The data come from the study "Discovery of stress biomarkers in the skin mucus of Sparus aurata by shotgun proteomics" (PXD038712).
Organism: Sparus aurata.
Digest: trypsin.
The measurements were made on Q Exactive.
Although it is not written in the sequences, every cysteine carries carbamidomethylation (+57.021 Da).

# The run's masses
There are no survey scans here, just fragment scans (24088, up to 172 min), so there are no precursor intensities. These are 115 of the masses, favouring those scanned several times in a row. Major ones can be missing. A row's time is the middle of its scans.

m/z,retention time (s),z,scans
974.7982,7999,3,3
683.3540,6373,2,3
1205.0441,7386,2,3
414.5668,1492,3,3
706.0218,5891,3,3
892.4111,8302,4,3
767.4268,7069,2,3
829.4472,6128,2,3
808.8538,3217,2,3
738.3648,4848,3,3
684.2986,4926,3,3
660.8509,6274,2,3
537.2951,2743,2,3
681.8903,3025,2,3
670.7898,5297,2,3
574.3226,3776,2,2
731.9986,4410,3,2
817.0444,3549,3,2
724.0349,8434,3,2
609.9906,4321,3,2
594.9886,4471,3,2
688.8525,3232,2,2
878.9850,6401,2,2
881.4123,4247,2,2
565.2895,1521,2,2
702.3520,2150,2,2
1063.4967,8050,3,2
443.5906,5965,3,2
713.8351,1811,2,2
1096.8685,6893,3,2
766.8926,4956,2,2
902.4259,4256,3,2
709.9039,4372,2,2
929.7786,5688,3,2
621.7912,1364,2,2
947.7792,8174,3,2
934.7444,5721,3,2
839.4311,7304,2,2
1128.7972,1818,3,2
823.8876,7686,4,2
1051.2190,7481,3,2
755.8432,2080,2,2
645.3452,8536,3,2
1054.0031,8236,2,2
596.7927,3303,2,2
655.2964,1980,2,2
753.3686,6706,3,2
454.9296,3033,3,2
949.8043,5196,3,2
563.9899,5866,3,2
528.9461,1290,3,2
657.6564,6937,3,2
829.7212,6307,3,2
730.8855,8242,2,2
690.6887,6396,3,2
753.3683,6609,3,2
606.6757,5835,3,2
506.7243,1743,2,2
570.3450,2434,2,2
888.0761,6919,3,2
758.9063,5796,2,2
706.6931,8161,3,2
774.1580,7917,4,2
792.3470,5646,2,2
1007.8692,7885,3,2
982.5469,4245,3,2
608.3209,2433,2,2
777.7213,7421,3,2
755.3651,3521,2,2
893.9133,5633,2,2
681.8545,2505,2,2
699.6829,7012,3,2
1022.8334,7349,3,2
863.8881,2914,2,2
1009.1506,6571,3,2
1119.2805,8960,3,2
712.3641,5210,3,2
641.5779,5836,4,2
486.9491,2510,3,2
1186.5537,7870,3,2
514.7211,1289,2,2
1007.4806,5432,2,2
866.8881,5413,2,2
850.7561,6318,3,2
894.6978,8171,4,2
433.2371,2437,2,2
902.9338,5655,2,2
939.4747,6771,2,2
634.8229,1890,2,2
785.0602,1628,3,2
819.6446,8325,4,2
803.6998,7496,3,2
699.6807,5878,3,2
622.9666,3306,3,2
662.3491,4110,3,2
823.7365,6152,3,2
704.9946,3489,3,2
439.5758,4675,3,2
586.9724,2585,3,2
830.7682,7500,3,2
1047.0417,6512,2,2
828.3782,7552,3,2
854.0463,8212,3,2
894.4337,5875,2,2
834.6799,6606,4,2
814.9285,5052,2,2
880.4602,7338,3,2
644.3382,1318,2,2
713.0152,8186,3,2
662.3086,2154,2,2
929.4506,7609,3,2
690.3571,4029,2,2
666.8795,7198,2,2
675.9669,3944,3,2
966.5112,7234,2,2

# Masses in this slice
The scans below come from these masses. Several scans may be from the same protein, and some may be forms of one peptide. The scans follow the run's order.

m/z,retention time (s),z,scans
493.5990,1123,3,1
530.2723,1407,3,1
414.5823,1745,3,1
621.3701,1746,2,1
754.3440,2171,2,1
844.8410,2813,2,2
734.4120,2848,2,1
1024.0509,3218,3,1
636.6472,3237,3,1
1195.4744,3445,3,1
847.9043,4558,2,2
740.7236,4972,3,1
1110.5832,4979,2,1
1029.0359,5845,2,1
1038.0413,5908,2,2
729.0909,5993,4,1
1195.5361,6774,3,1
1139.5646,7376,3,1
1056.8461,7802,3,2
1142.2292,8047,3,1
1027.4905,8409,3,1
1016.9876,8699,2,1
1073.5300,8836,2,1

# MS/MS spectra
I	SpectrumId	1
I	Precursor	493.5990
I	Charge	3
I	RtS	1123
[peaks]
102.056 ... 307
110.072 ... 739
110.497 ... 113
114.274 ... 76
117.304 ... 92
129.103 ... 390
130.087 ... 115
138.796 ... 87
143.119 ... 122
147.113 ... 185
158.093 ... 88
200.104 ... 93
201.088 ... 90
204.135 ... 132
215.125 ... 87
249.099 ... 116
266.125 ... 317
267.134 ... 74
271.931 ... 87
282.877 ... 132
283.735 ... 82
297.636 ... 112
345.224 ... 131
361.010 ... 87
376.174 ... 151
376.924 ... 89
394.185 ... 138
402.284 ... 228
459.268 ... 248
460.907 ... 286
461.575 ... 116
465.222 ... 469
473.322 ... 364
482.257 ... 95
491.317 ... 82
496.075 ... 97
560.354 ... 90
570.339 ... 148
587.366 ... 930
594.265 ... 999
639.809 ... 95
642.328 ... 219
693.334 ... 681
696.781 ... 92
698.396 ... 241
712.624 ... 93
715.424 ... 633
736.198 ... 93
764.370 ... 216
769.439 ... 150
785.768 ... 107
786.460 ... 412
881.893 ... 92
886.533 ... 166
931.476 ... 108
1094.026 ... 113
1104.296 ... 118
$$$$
Rank 1: HQQAEVAQNAVRK
Chance of being right: 0.99
Protein: Junction plakoglobin a (JUP, A0A671TTF4)
Fragment annotation:
| m/z | ion |
|---|---|
| 594.265 | b5 |
| 587.366 | y5 |
| 110.072 | imm. H |
| 693.334 | b6 |
| 715.424 | y6 |
| 465.222 | b4 |
| 786.460 | y7 |
| 129.103 | y1-18 |
| 473.322 | y4 |
| 266.125 | b2 |
| 102.056 | imm. E |
| 698.396 | y6-17 |
| 402.284 | y3 |
| 764.370 | b7 |
| 147.113 | y1 |
| 376.174 | b3-18 |
| 769.439 | y7-17 |
| 570.339 | y5-17 |
| 394.185 | b3 |
| 249.099 | b2-17 |
| 130.087 | y1-17 |
| 297.636 | b5^2 |
| 200.104 | QA internal |
| 201.088 | AE internal |

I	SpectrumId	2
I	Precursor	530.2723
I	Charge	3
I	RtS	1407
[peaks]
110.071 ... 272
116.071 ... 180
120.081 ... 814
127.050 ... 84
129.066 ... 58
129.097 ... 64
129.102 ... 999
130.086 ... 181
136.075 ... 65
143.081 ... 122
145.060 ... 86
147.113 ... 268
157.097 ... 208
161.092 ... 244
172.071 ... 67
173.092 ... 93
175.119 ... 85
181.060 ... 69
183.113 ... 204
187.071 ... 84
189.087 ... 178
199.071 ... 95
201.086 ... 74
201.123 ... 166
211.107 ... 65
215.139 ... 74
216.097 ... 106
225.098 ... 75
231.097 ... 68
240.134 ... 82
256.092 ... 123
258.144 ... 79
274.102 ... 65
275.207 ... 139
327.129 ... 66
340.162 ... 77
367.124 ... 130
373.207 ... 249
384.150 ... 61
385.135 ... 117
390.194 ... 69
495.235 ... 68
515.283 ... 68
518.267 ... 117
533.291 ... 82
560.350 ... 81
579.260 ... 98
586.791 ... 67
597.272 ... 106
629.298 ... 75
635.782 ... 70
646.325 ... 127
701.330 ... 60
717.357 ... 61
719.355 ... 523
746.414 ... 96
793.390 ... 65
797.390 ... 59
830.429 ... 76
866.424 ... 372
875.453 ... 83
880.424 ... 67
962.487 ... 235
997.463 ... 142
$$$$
Rank 1: GVAEGNVSEADVSRAK
Chance of being right: 0.90
Protein: Ubiquinol-cytochrome c reductase core protein 2a (LOC115576375, A0A671XZB4)
Fragment annotation:
| m/z | ion |
|---|---|
| 129.102 | a2 |
| 147.113 | y1 |
| 962.487 | y9 |
| 157.097 | b2 |
| 130.086 | y1-17 |
| 201.123 | y2-17 |
| 746.414 | y7 |
| 875.453 | y8 |
| 560.350 | y5 |
Another precursor seems to contribute: RHDTSLSFQQQSR/3 at m/z 530.60, with y1 175.119, y4 518.267, b5 597.272, y5 646.325, y6 793.390, b7 797.390, y7 880.424

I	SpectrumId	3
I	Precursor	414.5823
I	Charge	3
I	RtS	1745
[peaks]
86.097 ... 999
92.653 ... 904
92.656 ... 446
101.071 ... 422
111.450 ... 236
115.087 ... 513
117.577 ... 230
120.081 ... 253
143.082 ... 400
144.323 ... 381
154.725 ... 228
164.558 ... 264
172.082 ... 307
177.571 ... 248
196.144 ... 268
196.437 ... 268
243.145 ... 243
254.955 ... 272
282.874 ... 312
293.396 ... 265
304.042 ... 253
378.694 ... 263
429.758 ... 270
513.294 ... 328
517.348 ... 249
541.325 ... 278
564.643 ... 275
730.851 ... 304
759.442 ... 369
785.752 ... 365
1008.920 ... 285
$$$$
Rank 1: AAQIVNQLTRK
Chance of being right: 0.90
Protein: Junction plakoglobin a (JUP, A0A671TTF4)
Fragment annotation:
| m/z | ion |
|---|---|
| 86.097 | imm. L/I |
| 115.087 | a2 |
| 101.071 | imm. Q |
| 143.082 | b2 |
| 759.442 | y6 |
| 541.325 | y9-18^2 |
| 429.758 | y7^2 |
| 517.348 | y4 |
| 243.145 | a3 |

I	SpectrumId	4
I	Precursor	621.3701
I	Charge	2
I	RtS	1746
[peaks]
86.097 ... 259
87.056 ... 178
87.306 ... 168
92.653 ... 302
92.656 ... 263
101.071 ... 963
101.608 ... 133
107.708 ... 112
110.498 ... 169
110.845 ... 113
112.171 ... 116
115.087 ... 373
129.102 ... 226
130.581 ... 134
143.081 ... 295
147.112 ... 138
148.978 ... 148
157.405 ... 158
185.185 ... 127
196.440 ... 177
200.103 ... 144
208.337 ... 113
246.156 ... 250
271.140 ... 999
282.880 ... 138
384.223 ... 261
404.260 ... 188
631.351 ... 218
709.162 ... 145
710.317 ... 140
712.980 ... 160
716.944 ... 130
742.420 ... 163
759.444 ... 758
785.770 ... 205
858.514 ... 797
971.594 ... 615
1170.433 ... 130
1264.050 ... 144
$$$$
Rank 1: AAQIVNQLTRK
Chance of being right: 0.99
Protein: Junction plakoglobin a (JUP, A0A671TTF4)
Fragment annotation:
| m/z | ion |
|---|---|
| 271.140 | b3 |
| 101.071 | imm. Q |
| 858.514 | y7 |
| 759.444 | y6 |
| 971.594 | y8 |
| 115.087 | a2 |
| 143.081 | b2 |
| 384.223 | b4 |
| 86.097 | imm. L/I |
| 129.102 | y1-18 |
| 404.260 | y3 |
| 87.056 | imm. N |
| 742.420 | y6-17 |
| 200.103 | AQ internal |
| 147.112 | y1 |

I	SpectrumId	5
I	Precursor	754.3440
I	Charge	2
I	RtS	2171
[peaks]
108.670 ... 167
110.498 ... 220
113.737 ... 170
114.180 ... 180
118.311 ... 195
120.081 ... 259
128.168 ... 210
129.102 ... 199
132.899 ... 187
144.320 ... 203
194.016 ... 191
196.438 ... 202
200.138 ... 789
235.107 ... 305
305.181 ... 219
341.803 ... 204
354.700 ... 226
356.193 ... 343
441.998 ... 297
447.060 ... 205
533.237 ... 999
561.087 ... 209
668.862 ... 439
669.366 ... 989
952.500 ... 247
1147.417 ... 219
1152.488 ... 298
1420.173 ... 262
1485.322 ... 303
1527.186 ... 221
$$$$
Rank 1: NLQSFQEQPCEK
Chance of being right: 0.60
Protein: Ubiquitin protein ligase E3 component n-recognin 4 (UBR4, A0A671TLH6), if the peptide is right
Fragment annotation:
| m/z | ion |
|---|---|
| 533.237 | y4 |
| 200.138 | a2 |
| 356.193 | b3 |
| 1152.488 | y9 |
| 120.081 | imm. F |
| 129.102 | y1-18 |

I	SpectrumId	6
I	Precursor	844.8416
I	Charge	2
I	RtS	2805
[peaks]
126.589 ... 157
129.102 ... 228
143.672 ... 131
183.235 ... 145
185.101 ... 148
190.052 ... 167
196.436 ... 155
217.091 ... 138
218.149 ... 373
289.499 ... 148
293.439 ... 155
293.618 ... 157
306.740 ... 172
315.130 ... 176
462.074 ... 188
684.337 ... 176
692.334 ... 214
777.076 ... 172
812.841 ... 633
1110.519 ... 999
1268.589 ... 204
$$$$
Rank 1: [+42.0106]-MEMQM[+15.9949]GERDSSMAK
Chance of being right: 0.25
Other contenders: [+42.0106]-M[+15.9949]EMQMGERDSSMAK [0.20]; [+42.0106]-MEM[+15.9949]QMGERDSSMAK [0.10]
The peaks do not settle the modification site.
Protein: Junction plakoglobin a (JUP, A0A671TTF4), if the peptide is right
Fragment annotation (best match):
| m/z | ion |
|---|---|
| 812.841 | p-64^2 |
| 218.149 | y2 |
| 129.102 | y1-18 |

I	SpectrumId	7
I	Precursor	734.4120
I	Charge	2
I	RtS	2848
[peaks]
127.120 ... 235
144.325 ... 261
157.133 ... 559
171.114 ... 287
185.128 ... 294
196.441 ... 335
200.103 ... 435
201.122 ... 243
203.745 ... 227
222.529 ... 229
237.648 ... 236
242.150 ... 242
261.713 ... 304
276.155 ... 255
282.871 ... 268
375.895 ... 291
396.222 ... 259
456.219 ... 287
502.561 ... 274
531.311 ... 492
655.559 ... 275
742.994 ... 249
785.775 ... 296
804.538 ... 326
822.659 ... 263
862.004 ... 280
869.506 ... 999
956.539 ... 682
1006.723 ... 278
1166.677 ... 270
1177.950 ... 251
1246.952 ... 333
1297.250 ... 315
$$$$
Rank 1: ALAQQSPQIGVVEK
Chance of being right: 0.90
Protein: Ubiquinol-cytochrome c reductase core protein 2a (LOC115576375, A0A671XZB4)
Fragment annotation:
| m/z | ion |
|---|---|
| 869.506 | y8 |
| 956.539 | y9 |
| 157.133 | a2 |
| 531.311 | y5 |
| 185.128 | b2 |
| 396.222 | PQIG internal |
| 276.155 | y2 |

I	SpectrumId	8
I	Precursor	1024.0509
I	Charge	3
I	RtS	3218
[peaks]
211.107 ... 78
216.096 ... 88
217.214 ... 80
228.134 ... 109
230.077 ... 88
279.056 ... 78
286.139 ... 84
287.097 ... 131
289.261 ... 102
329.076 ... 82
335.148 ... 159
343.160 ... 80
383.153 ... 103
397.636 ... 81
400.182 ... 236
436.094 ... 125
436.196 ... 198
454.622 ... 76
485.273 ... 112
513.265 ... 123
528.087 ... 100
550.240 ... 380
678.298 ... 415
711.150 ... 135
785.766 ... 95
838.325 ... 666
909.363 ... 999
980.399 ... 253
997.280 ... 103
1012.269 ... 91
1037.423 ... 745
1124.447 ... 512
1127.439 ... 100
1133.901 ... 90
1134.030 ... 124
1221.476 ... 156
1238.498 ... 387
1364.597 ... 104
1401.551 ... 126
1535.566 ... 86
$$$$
Rank 1: INDGICDCCDTTDEYNSGAACQNTCR
Chance of being right: 0.99
Protein: Glucosidase 2 subunit beta (PRKCSH, A0A671V788)
Fragment annotation:
| m/z | ion |
|---|---|
| 909.363 | y7 |
| 1037.423 | y9 |
| 838.325 | y6 |
| 1124.447 | y10 |
| 678.298 | y5 |
| 1238.498 | y11 |
| 550.240 | y4 |
| 980.399 | y8 |
| 400.182 | b4 |
| 436.196 | y3 |
| 335.148 | y2 |
| 1221.476 | y11-17 |
| 287.097 | NDG internal |
| 1401.551 | y12 |
| 436.094 | CDC internal |
| 513.265 | b5 |
| 485.273 | a5 |
| 228.134 | b2 |
| 383.153 | b4-17 |
| 216.096 | NT internal |
| 230.077 | ND internal |
| 1535.566 | p^2 |
| 286.139 | DGI internal |
| 343.160 | b3 |
| 211.107 | b2-17 |

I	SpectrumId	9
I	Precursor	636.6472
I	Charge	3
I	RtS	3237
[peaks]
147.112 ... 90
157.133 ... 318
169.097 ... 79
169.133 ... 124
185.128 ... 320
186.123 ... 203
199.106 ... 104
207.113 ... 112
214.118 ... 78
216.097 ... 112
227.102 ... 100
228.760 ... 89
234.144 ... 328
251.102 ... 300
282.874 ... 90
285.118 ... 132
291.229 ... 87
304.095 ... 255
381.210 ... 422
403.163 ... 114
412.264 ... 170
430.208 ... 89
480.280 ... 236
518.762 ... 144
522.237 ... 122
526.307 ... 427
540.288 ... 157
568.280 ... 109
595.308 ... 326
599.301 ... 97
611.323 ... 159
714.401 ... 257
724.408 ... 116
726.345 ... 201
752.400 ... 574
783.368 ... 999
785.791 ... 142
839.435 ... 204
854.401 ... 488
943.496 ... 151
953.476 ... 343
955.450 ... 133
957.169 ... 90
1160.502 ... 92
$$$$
Rank 1: LAARNPESNTAGMDVFSK
Chance of being right: 0.99
Protein: Chloride intracellular channel protein (CLIC1, A0A671WYM6)
Fragment annotation:
| m/z | ion |
|---|---|
| 783.368 | y7 |
| 752.400 | b7 |
| 854.401 | y8 |
| 526.307 | b5 |
| 381.210 | y3 |
| 953.476 | b9 |
| 234.144 | y2 |
| 595.308 | y5 |
| 185.128 | b2 |
| 157.133 | a2 |
| 304.095 | GMD internal |
| 480.280 | y4 |
| 839.435 | b8 |
| 726.345 | y6 |
| 412.264 | b4 |
| 518.762 | b10-18^2 |
| 955.450 | y9 |
| 724.408 | a7 |
| 403.163 | GMDV internal |
| 216.097 | NT internal |
| 199.106 | PE-28 internal |
| 227.102 | PE internal |
| 147.112 | y1 |

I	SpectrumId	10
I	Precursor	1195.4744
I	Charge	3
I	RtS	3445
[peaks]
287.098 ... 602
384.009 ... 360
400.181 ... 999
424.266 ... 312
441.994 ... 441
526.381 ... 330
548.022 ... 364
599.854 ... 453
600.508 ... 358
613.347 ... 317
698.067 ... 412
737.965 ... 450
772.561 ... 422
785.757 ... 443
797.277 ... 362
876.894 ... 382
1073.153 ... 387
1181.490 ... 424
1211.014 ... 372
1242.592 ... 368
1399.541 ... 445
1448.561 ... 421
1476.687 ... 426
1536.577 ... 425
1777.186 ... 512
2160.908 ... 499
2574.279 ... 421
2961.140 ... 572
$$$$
Rank 1: INDGICDCCDTTDEYNSGAACQNTCRELGSK
Chance of being right: 0.60
Protein: Glucosidase 2 subunit beta (PRKCSH, A0A671V788), if the peptide is right
Fragment annotation:
| m/z | ion |
|---|---|
| 400.181 | b4 |
| 287.098 | NDG internal |
| 1476.687 | y13-18 |
| 1536.577 | y26^2 |
| 1181.490 | y21^2 |
| 876.894 | y16^2 |

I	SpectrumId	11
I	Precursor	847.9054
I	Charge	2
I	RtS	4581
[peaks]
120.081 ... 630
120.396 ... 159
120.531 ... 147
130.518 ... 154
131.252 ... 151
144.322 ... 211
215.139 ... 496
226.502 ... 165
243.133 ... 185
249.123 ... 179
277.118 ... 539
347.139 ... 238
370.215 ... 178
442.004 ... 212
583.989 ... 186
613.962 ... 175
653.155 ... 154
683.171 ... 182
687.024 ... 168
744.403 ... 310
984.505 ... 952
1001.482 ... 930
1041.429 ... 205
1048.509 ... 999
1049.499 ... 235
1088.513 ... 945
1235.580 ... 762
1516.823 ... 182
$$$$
Rank 1: MSQLFSPCPNTGISR
Chance of being right: 0.90
Protein: fructose-2,6-bisphosphate 2-phosphatase (tigarb, A0A671W1H5)
Fragment annotation:
| m/z | ion |
|---|---|
| 1088.513 | y10 |
| 1001.482 | y9 |
| 1235.580 | y11 |
| 120.081 | imm. F |
| 744.403 | y7 |
| 347.139 | b3 |

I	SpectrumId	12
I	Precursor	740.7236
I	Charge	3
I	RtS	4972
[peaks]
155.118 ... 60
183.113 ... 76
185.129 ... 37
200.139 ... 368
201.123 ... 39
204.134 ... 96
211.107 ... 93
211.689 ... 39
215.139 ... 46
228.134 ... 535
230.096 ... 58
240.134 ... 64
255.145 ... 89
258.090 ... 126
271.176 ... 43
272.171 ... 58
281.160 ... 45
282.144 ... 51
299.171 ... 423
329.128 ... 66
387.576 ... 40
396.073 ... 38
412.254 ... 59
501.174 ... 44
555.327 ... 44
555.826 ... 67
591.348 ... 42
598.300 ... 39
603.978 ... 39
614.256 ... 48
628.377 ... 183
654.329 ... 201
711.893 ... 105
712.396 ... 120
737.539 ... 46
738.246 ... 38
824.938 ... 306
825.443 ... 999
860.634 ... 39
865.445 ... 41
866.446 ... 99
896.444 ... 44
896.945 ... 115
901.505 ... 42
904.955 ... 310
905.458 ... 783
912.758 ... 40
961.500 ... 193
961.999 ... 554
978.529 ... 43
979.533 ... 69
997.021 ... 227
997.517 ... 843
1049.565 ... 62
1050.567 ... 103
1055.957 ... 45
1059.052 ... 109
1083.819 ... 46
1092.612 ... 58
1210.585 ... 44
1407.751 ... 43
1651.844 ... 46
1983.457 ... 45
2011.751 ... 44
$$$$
Rank 1: NLALCPENQAPLRDSGVIPR
Chance of being right: 0.90
Protein: Junction plakoglobin a (JUP, A0A671TTF4)
Fragment annotation:
| m/z | ion |
|---|---|
| 228.134 | b2 |
| 299.171 | b3 |
| 200.139 | a2 |
| 904.955 | y16^2 |
| 824.938 | y15^2 |
| 997.021 | y18^2 |
| 961.500 | y17^2 |
| 628.377 | y6 |
| 712.396 | y13^2 13C |
| 711.893 | y13^2 |
| 211.107 | b2-17 |
| 255.145 | y2-17 |
| 412.254 | b4 |
| 1092.612 | y10-17 |
| 272.171 | y2 |
| 282.144 | b3-17 |
| 281.160 | b3-18 |
| 896.444 | y16-17^2 |
| 555.327 | y10^2 |
| 271.176 | y5^2 |
Another precursor seems to contribute: GDPCALCSLTSIGK/2 at m/z 739.85, with y2 204.134, b5 501.174, b6 614.256, y8 865.445, y9 978.529, y10 1049.565

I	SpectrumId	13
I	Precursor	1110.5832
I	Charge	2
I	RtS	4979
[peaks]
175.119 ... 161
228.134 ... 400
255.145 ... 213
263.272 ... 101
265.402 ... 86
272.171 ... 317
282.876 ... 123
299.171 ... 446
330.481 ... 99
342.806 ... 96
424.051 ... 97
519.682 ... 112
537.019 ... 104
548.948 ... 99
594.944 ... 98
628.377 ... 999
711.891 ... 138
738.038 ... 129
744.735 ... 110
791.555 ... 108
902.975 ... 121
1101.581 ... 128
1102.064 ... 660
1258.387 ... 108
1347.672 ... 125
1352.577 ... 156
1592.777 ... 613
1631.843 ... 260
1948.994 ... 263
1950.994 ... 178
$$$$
The same neutral mass as scan 12, in a different charge state and at about the same time. Recurring here: that scan's b2, b3, y2, y6 and y13^2.
Rank 1: NLALCPENQAPLRDSGVIPR
Chance of being right: 0.90
Protein: Junction plakoglobin a (JUP, A0A671TTF4)
Fragment annotation:
| m/z | ion |
|---|---|
| 628.377 | y6 |
| 1102.064 | p-17^2 |
| 1592.777 | b14 |
| 299.171 | b3 |
| 228.134 | b2 |
| 272.171 | y2 |
| 1948.994 | b18 |
| 1631.843 | y15-17 |
| 255.145 | y2-17 |
| 175.119 | y1 |
| 711.891 | y13^2 |
| 1101.581 | p-18^2 |

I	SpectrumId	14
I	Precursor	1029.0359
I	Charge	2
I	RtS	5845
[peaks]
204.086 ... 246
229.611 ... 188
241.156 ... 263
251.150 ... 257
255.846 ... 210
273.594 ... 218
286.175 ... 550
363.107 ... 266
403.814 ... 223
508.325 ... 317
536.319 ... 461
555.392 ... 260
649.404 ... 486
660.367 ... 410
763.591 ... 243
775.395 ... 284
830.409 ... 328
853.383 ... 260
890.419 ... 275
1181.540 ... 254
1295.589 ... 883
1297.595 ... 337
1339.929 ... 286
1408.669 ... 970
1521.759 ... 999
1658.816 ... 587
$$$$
Rank 1: TAIIHLINYQDDAELATR
Chance of being right: 0.99
Protein: Junction plakoglobin a (JUP, A0A671TTF4)
Fragment annotation:
| m/z | ion |
|---|---|
| 1521.759 | y13 |
| 1408.669 | y12 |
| 1295.589 | y11 |
| 1658.816 | y14 |
| 286.175 | b3 |
| 649.404 | b6 |
| 536.319 | b5 |
| 660.367 | y6 |
| 508.325 | a5 |
| 775.395 | y7 |
| 890.419 | y8 |
| 251.150 | IH internal |
| 1181.540 | y10 |

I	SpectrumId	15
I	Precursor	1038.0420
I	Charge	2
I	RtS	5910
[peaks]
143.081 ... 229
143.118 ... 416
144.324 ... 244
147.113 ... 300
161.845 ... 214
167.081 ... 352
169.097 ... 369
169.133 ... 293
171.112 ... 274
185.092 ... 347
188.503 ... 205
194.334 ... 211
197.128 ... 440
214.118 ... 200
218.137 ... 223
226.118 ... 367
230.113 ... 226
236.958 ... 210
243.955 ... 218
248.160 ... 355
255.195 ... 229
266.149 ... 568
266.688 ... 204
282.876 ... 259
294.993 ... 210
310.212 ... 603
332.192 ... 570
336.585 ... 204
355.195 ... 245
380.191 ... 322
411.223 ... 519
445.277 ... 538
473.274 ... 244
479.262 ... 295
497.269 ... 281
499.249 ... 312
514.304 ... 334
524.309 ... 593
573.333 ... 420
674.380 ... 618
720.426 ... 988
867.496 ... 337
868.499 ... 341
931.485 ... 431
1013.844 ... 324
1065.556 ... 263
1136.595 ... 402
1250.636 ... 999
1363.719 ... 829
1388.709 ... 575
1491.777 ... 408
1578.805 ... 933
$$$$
Rank 1: AAAPSVSQINAEYVTQLANK
Chance of being right: 0.99
Protein: RNA helicase aquarius (AQR, A0A671V0T6)
Fragment annotation:
| m/z | ion |
|---|---|
| 1250.636 | y11 |
| 1578.805 | y14 |
| 1363.719 | y12 |
| 674.380 | y6 |
| 332.192 | y3 |
| 445.277 | y4 |
| 931.485 | y17^2 |
| 573.333 | y5 |
| 1491.777 | y13 |
| 1136.595 | y10 |
| 169.097 | AP internal |
| 167.081 | PS-18 internal |
| 185.092 | PS internal |
| 380.191 | b5-18 |
| 499.249 | PSVSQ internal |
| 147.113 | y1 |
| 479.262 | b6-18 |
| 497.269 | b6 |
| 1065.556 | y9 |
| 355.195 | APSV internal |
| 143.081 | b2 |
| 230.113 | TQ internal |
| 214.118 | b3 |

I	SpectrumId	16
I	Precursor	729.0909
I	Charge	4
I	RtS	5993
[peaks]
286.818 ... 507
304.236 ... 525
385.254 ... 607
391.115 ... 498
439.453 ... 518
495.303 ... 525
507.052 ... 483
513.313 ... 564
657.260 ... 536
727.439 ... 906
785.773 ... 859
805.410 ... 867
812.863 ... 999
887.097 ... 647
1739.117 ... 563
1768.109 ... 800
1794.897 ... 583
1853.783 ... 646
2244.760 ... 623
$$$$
Rank 1: AGRDFFETCRSPEACCELTLQPLR
Chance of being right: 0.60
Protein: Uroporphyrinogen decarboxylase (UROD, A0A671WWX7), if the peptide is right
Fragment annotation:
| m/z | ion |
|---|---|
| 812.863 | b14^2 |
| 727.439 | y6 |
| 385.254 | y3 |
| 513.313 | y4 |
| 495.303 | y4-18 |

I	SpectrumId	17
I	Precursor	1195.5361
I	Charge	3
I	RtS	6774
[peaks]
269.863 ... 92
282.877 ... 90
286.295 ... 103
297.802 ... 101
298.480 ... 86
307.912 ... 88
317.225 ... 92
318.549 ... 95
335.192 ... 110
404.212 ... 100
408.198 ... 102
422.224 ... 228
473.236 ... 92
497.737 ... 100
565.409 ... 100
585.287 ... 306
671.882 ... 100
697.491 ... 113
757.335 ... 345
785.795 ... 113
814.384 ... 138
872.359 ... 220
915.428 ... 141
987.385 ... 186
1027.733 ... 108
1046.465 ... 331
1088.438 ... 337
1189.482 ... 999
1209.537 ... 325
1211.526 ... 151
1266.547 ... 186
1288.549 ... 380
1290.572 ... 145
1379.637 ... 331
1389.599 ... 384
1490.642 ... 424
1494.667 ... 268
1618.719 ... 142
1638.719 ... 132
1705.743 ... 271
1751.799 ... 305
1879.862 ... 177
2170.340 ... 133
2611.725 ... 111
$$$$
Rank 1: VEDWQRTMYGLDSGIQSGATTVTTDDGDYSTSK
Chance of being right: 0.99
Protein: Junction plakoglobin a (JUP, A0A671TTF4)
Fragment annotation:
| m/z | ion |
|---|---|
| 1189.482 | y11 |
| 1490.642 | y14 |
| 1389.599 | y13 |
| 1288.549 | y12 |
| 757.335 | y7 |
| 1088.438 | y10 |
| 1046.465 | b8 |
| 1379.637 | b11 |
| 1209.537 | b9 |
| 585.287 | y5 |
| 1751.799 | b15 |
| 1705.743 | y17 |
| 1494.667 | b12 |
| 422.224 | y4 |
| 872.359 | y8 |
| 987.385 | y9 |
| 1266.547 | b10 |
| 1879.862 | b16 |
| 1618.719 | y16 |
| 915.428 | b7 |
| 814.384 | b6 |
| 1638.719 | b14 |
| 335.192 | y3 |
| 404.212 | y4-18 |

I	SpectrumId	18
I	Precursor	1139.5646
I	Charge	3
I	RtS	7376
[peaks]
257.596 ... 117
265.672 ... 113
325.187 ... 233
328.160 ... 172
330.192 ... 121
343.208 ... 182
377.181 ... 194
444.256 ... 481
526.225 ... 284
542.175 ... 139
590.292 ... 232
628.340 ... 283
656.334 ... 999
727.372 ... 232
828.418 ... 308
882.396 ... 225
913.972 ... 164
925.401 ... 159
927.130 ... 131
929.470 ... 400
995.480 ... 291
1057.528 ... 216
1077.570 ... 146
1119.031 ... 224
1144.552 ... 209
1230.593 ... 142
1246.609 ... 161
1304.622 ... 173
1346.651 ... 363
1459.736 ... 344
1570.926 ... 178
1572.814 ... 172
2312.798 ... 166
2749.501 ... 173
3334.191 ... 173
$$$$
Rank 1: YNVNVYELPDQGQPNLILTTSQTTAPDTPAR
Chance of being right: 0.90
Protein: Fibronectin (FN1, A0A671XRQ1)
Fragment annotation:
| m/z | ion |
|---|---|
| 656.334 | y6 |
| 444.256 | y4 |
| 929.470 | y9 |
| 1346.651 | y13 |
| 1459.736 | y14 |
| 828.418 | y8 |
| 995.480 | b8 |
| 526.225 | PDQGQ internal |
| 325.187 | PNL internal |
| 727.372 | y7 |
| 590.292 | b5 |
| 882.396 | b7 |
| 1057.528 | y10 |
| 1144.552 | y11 |
| 377.181 | b3 |
| 343.208 | y3 |
| 328.160 | NVN internal |
| 1572.814 | y15 |

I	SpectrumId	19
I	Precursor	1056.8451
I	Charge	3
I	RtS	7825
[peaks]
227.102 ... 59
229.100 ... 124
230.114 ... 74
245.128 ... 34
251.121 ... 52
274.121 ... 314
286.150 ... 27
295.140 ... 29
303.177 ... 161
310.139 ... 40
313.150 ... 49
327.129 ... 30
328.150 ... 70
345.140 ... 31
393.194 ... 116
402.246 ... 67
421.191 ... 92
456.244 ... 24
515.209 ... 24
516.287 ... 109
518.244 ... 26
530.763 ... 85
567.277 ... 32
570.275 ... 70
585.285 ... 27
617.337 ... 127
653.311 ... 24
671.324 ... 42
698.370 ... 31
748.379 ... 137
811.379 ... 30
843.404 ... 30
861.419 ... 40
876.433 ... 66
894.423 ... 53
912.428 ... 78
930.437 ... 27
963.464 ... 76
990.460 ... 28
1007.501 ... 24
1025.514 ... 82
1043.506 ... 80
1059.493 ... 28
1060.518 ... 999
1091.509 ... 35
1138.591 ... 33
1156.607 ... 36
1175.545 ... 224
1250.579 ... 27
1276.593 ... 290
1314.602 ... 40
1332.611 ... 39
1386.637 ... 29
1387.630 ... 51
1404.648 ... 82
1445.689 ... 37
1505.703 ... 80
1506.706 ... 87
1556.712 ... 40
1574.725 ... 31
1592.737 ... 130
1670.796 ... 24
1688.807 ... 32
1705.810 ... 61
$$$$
Rank 1: AAMFPETLETGTTILSTQTDPSQMTNVQR
Chance of being right: 0.99
Protein: Junction plakoglobin a (JUP, A0A671TTF4)
Fragment annotation:
| m/z | ion |
|---|---|
| 1060.518 | y9 |
| 274.121 | b3 |
| 1276.593 | y11 |
| 1175.545 | y10 |
| 303.177 | y2 |
| 748.379 | y6 |
| 1592.737 | y14 |
| 617.337 | y5 |
| 393.194 | a4 |
| 516.287 | y4 |
| 421.191 | b4 |
| 1506.706 | y13 13C |
| 530.763 | y9^2 |
| 1404.648 | y12 |
| 1505.703 | y13 |
| 1043.506 | y9-17 |
| 963.464 | y8 |
| 230.114 | TQ internal |
| 328.150 | PET internal |
| 570.275 | PETLE internal |
| 402.246 | y3 |
| 876.433 | y7 |
| 1705.810 | y15 |
| 227.102 | PE internal |
| 1387.630 | y12-17 |
| 313.150 | PSQ internal |
| 671.324 | PETLET internal |
| 861.419 | b8 |
| 310.139 | PET-18 internal |
| 1332.611 | b13-18 |
| 1445.689 | b14-18 |
| 1091.509 | b10 |
| 245.128 | FP internal |
| 1688.807 | y15-17 |
| 1574.725 | y14-18 |
| 345.140 | QTD internal |
| 843.404 | b8-18 |
| 327.129 | QTD-18 internal |
| 1386.637 | y12-18 |
| 295.140 | PSQ-18 internal |
| 990.460 | b9 |
| 286.150 | y2-17 |
| 518.244 | b5 |

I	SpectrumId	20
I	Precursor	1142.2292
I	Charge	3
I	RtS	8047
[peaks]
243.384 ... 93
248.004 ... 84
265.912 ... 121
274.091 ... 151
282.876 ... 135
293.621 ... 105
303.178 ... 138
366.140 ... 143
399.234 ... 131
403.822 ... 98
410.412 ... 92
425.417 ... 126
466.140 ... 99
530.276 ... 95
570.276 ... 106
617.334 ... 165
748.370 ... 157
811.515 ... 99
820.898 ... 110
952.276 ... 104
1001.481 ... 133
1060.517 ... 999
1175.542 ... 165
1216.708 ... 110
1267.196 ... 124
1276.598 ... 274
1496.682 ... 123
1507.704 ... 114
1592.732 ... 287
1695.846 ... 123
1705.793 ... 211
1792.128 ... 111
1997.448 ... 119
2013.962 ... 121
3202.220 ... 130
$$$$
Rank 1: VRAAMFPETLETGTTILSTQTDPSQMTNVQR via the M+1 peak
Chance of being right: 0.90
Protein: Junction plakoglobin a (JUP, A0A671TTF4)
Fragment annotation:
| m/z | ion |
|---|---|
| 1060.517 | y9 |
| 1592.732 | y14 |
| 1276.598 | y11 |
| 1705.793 | y15 |
| 1175.542 | y10 |
| 617.334 | y5 |
| 748.370 | y6 |
| 303.178 | y2 |
| 570.276 | PETLE internal |

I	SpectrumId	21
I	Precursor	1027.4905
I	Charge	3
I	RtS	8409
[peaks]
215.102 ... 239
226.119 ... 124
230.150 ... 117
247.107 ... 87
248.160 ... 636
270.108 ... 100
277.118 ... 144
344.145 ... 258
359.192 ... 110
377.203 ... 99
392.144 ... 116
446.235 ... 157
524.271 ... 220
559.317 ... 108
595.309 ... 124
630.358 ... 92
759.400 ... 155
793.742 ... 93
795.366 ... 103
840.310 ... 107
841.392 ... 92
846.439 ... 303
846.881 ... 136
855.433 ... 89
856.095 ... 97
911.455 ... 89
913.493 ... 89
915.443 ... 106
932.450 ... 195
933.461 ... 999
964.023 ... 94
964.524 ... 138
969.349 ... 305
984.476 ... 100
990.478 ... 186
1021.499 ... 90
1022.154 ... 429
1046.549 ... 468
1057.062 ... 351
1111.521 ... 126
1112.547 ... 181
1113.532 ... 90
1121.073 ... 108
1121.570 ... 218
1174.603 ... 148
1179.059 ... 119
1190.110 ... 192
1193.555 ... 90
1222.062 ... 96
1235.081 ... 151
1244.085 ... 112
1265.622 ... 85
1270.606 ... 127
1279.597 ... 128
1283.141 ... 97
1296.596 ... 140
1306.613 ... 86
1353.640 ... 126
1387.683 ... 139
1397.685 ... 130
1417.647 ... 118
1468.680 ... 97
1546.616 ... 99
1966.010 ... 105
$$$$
Rank 1: [+42.0106]-ASSGGDGEHEWTAAVRPLLSASYTAFETK
Chance of being right: 0.90
Protein: Ubiquitin protein ligase E3 component n-recognin 4 (UBR4, A0A671TLH6)
Fragment annotation:
| m/z | ion |
|---|---|
| 248.160 | y2 |
| 969.349 | b10 |
| 524.271 | y4 |
| 1121.570 | y20^2 13C |
| 1235.081 | b24-17^2 |
| 1270.606 | b25-17^2 |
| 1111.521 | b22^2 |
| 595.309 | y5 |
| 230.150 | y2-18 |
| 359.192 | y3-18 |
| 1121.073 | y20^2 |
| 840.310 | b9 |
| 270.108 | b3-18 |
| 377.203 | y3 |
| 1021.499 | p-18^3 |
Another precursor seems to contribute: VDEFPLCGHMVSDEYEQLSSEALEAAR/3 at m/z 1028.13, with b2 215.102, b3 344.145, y4 446.235, y5 559.317, y6 630.358, y7 759.400, y9 933.461, y10 1046.549, y11 1174.603

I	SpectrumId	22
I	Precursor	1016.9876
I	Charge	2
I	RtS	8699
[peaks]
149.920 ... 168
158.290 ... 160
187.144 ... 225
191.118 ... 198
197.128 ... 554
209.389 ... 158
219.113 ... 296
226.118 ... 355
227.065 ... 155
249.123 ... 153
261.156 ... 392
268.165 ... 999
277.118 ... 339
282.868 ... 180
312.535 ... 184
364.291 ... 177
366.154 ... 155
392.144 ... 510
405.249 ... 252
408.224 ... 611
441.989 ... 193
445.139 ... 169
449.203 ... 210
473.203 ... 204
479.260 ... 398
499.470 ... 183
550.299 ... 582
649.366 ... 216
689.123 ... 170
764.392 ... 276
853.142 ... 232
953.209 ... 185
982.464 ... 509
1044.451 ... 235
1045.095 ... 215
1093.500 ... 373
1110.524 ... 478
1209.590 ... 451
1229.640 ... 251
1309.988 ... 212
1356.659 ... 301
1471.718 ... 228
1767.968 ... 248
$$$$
Rank 1: ITAFEDFVQSMDVAAFNK
Chance of being right: 0.99
Protein: Elongation factor 1-beta (EEF1B2, A0A671YXD7)
Fragment annotation:
| m/z | ion |
|---|---|
| 268.165 | b3-18 |
| 408.224 | y3 |
| 550.299 | y5 |
| 197.128 | b2-18 |
| 392.144 | FED internal |
| 982.464 | y9 |
| 1110.524 | y10 |
| 1209.590 | y11 |
| 479.260 | y4 |
| 261.156 | y2 |
| 1093.500 | y10-17 |
| 277.118 | FE internal |
| 1356.659 | y12 |
| 219.113 | AF internal |
| 764.392 | y7 |
| 187.144 | a2 |
| 649.366 | y6 |
| 449.203 | TAFE internal |
| 191.118 | AF-28 internal |
| 249.123 | FE-28 internal |

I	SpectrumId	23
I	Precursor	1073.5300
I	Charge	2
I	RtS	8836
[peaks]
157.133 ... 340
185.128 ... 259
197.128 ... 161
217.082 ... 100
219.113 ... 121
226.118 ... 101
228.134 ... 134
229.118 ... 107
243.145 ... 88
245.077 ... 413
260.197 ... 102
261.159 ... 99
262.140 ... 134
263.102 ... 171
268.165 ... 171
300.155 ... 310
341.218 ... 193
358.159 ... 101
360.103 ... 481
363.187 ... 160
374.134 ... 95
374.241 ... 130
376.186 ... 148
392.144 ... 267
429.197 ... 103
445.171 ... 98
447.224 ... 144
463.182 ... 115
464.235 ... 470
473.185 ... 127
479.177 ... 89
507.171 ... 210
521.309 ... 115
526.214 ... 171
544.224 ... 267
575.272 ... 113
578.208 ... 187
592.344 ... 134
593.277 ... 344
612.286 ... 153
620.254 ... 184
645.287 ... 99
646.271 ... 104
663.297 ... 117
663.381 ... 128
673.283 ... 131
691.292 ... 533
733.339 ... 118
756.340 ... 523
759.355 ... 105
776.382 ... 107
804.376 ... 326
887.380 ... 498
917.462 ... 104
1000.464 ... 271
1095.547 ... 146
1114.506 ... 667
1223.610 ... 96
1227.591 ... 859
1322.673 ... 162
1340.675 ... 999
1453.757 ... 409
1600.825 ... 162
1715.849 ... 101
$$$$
Relative to scan 22, this peptide measures about 113.08 Da heavier. Shifted by that mass: scan 22's y2 to 374.241 (y3 here), y3 to 521.309 (y4 here), y4 to 592.344 (y5 here), y5 to 663.381 (y6 here), y9 to 1095.547 (y10 here).
Rank 1: ITAFEDFVQSMDVAAFNKI
Chance of being right: 0.90
Protein: Elongation factor 1-beta (EEF1B2, A0A671YXD7)
Fragment annotation:
| m/z | ion |
|---|---|
| 268.165 | b3-18 |
| 1322.673 | y12 |
| 197.128 | b2-18 |
| 1095.547 | y10 |
| 592.344 | y5 |
| 374.241 | y3 |
| 663.381 | y6 |
| 521.309 | y4 |
| 260.197 | y2 |
| 1223.610 | y11 |

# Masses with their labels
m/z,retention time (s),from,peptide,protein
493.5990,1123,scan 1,HQQAEVAQNAVRK,JUP
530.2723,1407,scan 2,GVAEGNVSEADVSRAK,Ubiquinol-cytochrome c reductase core protein 2a (A0A671XZB4)
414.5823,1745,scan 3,AAQIVNQLTRK,JUP
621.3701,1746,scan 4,AAQIVNQLTRK,JUP
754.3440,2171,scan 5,NLQSFQEQPCEK (uncertain),"UBR4, if the peptide is right"
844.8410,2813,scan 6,[+42.0106]-MEMQM[+15.9949]GERDSSMAK (only a guess),"JUP, if the peptide is right"
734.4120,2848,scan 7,ALAQQSPQIGVVEK,Ubiquinol-cytochrome c reductase core protein 2a (A0A671XZB4)
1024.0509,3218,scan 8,INDGICDCCDTTDEYNSGAACQNTCR,PRKCSH
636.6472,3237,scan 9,LAARNPESNTAGMDVFSK,CLIC1
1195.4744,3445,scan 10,INDGICDCCDTTDEYNSGAACQNTCRELGSK (uncertain),"PRKCSH, if the peptide is right"
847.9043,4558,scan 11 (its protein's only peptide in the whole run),MSQLFSPCPNTGISR,tigarb (rests on one peptide)
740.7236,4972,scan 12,NLALCPENQAPLRDSGVIPR,JUP
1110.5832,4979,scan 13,NLALCPENQAPLRDSGVIPR,JUP
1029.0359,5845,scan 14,TAIIHLINYQDDAELATR,JUP
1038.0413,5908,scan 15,AAAPSVSQINAEYVTQLANK,AQR
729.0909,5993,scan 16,AGRDFFETCRSPEACCELTLQPLR (uncertain),"UROD, if the peptide is right"
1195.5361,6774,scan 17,VEDWQRTMYGLDSGIQSGATTVTTDDGDYSTSK,JUP
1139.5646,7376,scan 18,YNVNVYELPDQGQPNLILTTSQTTAPDTPAR,FN1
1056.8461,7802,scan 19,AAMFPETLETGTTILSTQTDPSQMTNVQR,JUP
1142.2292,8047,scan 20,VRAAMFPETLETGTTILSTQTDPSQMTNVQR via the M+1 peak,JUP
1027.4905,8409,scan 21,[+42.0106]-ASSGGDGEHEWTAAVRPLLSASYTAFETK,UBR4
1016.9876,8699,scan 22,ITAFEDFVQSMDVAAFNK,EEF1B2
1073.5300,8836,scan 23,ITAFEDFVQSMDVAAFNKI,EEF1B2

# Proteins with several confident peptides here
- Scans 1, 3, 4, 12, 13, 14, 17, 19 and 20: 7 peptides of Junction plakoglobin a (JUP, A0A671TTF4). These scans cover residues 15-47, 72-102, 112-129, 149-159, 453-465 and 494-513 of its 724 residues. Scan 6 may belong here too.
- Scans 2 and 7: 2 peptides of Ubiquinol-cytochrome c reductase core protein 2a (LOC115576375, A0A671XZB4). These scans cover residues 205-218 and 402-417 of its 495 residues.
- Scans 22 and 23: 2 peptides of Elongation factor 1-beta (EEF1B2, A0A671YXD7). These scans cover residues 209-227 of its 227 residues.